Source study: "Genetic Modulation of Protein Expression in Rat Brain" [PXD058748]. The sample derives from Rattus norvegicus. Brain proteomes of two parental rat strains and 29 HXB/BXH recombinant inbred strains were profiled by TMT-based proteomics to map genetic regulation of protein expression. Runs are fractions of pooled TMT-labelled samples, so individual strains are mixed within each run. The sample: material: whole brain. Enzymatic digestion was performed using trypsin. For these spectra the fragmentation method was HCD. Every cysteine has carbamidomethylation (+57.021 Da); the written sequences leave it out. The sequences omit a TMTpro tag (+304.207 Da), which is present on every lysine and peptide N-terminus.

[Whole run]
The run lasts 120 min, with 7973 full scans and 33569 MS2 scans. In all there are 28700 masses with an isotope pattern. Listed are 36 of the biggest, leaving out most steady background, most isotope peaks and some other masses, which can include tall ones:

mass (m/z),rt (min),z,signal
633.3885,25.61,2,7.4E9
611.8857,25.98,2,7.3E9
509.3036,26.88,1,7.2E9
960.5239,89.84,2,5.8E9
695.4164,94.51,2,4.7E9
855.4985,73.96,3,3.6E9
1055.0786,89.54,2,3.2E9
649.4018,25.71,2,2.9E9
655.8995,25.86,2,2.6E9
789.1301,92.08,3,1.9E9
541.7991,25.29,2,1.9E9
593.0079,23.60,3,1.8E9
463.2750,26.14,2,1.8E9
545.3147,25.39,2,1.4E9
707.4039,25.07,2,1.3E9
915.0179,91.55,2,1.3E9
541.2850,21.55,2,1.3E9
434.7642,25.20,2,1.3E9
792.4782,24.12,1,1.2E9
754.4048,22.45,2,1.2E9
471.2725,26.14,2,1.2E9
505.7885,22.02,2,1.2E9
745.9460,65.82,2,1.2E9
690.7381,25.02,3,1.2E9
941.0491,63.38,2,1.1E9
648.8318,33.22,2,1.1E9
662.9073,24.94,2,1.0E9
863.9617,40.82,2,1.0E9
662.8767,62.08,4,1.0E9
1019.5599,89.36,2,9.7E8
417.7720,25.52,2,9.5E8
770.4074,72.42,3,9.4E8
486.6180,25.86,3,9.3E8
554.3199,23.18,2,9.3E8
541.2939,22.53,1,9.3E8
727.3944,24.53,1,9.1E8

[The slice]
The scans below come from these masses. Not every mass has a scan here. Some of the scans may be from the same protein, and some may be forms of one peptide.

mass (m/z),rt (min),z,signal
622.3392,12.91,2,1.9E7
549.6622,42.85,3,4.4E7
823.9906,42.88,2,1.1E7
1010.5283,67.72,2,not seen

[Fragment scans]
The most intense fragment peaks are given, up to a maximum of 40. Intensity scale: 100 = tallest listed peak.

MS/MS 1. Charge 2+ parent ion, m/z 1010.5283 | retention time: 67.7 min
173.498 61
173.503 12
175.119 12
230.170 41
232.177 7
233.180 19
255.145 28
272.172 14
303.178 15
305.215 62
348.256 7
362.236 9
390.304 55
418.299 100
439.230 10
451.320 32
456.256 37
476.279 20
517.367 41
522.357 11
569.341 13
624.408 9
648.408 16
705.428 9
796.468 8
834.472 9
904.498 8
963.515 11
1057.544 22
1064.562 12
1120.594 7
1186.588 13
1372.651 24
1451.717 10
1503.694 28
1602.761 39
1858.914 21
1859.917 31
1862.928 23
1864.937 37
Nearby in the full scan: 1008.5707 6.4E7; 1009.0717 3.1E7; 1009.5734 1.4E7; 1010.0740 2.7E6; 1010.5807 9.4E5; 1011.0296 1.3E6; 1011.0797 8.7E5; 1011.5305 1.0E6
Annotation:
ion	m/z
y(1) +R	175.119
y(2) +P	272.172
y(4) +PS	456.256
y(5) +L	569.341
y(7) +QV	796.468
y(9) +TC	1057.544
y(10) +E	1186.588
y(12) +GE	1372.651
y(13) +M	1503.694
y(14) +V	1602.761
b(1) +I	418.299
b(2) +V	517.367
b(3) +M	648.408
b(4) +G	705.428
b(5) +E	834.472
b(6) +E	963.515
b(7) +T	1064.562
b(10) +CQV	1451.717
y(2)-17	255.145
y(4)-17	439.230
a(1)	390.304
cleaved tag	305.215
Sequence: IVMGEETCQVLPSPR, 99%
From: NAC alpha domain containing (Nacad, A0ABK0L8A8)

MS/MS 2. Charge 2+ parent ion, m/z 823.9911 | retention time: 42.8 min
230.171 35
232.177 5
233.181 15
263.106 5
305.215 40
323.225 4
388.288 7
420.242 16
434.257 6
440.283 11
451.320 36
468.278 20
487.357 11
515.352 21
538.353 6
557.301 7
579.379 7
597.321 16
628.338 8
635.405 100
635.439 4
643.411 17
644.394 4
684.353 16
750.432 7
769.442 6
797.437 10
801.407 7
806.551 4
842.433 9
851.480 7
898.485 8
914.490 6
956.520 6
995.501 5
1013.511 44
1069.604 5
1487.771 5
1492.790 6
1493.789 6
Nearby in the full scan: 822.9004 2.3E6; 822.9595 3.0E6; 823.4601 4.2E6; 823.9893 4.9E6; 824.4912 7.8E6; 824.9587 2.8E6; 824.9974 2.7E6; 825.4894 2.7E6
Annotation:
ion	m/z
y(1) +K	451.320
y(2) +Q	579.379
b(1) +D	420.242
b(2) +H	557.301
b(3) +A	628.338
b(5) +VD	842.433
cleaved tag	305.215
Sequence: DHAVDLIQK, 90%
From: Complement C4 (C4, P08649)
Probable second peptide in the scan: YESLTDPSK [z=2] - y(2) 538.353, b(2) 597.321, y(3) 635.405, b(3) 684.353, y(4) 750.432, b(4) 797.437, y(5) 851.480, b(5) 898.485, b(6) 1013.511

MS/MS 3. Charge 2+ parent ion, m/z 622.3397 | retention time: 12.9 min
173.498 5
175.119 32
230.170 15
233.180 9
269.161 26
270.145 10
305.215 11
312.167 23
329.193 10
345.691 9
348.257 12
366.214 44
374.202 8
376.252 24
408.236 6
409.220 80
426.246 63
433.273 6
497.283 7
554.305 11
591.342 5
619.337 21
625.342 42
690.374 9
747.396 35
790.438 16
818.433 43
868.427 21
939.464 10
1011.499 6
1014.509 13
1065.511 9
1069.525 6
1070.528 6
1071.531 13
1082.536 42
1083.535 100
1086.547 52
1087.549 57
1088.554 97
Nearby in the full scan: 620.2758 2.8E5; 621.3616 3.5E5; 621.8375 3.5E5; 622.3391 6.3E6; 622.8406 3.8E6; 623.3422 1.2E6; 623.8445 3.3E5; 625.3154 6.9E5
Annotation:
ion	m/z
y(1) +R	175.119
y(3) +PG	329.193
y(4) +P	426.246
y(5) +A	497.283
y(6) +G	554.305
y(7) +A	625.342
y(10) +GGE	868.427
b(1) +A	376.252
b(2) +G	433.273
b(4) +GE	619.337
b(5) +A	690.374
b(6) +G	747.396
b(7) +A	818.433
y(3)-17	312.167
y(4)-18	408.236
y(4)-17	409.220
a(1)	348.257
a(4)	591.342
a(7)	790.438
cleaved tag	305.215
Sequence: AGGEAGAPPGR, 99%
From: Proton-coupled zinc antiporter SLC30A1 (Slc30a1, Q62720)

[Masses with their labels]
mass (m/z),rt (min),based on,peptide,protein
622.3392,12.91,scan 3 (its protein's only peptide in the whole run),AGGEAGAPPGR,Slc30a1 (rests on one peptide)
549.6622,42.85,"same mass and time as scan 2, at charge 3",DHAVDLIQK,C4
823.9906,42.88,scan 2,DHAVDLIQK,C4
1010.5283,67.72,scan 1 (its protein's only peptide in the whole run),IVMGEETCQVLPSPR,Nacad (rests on one peptide)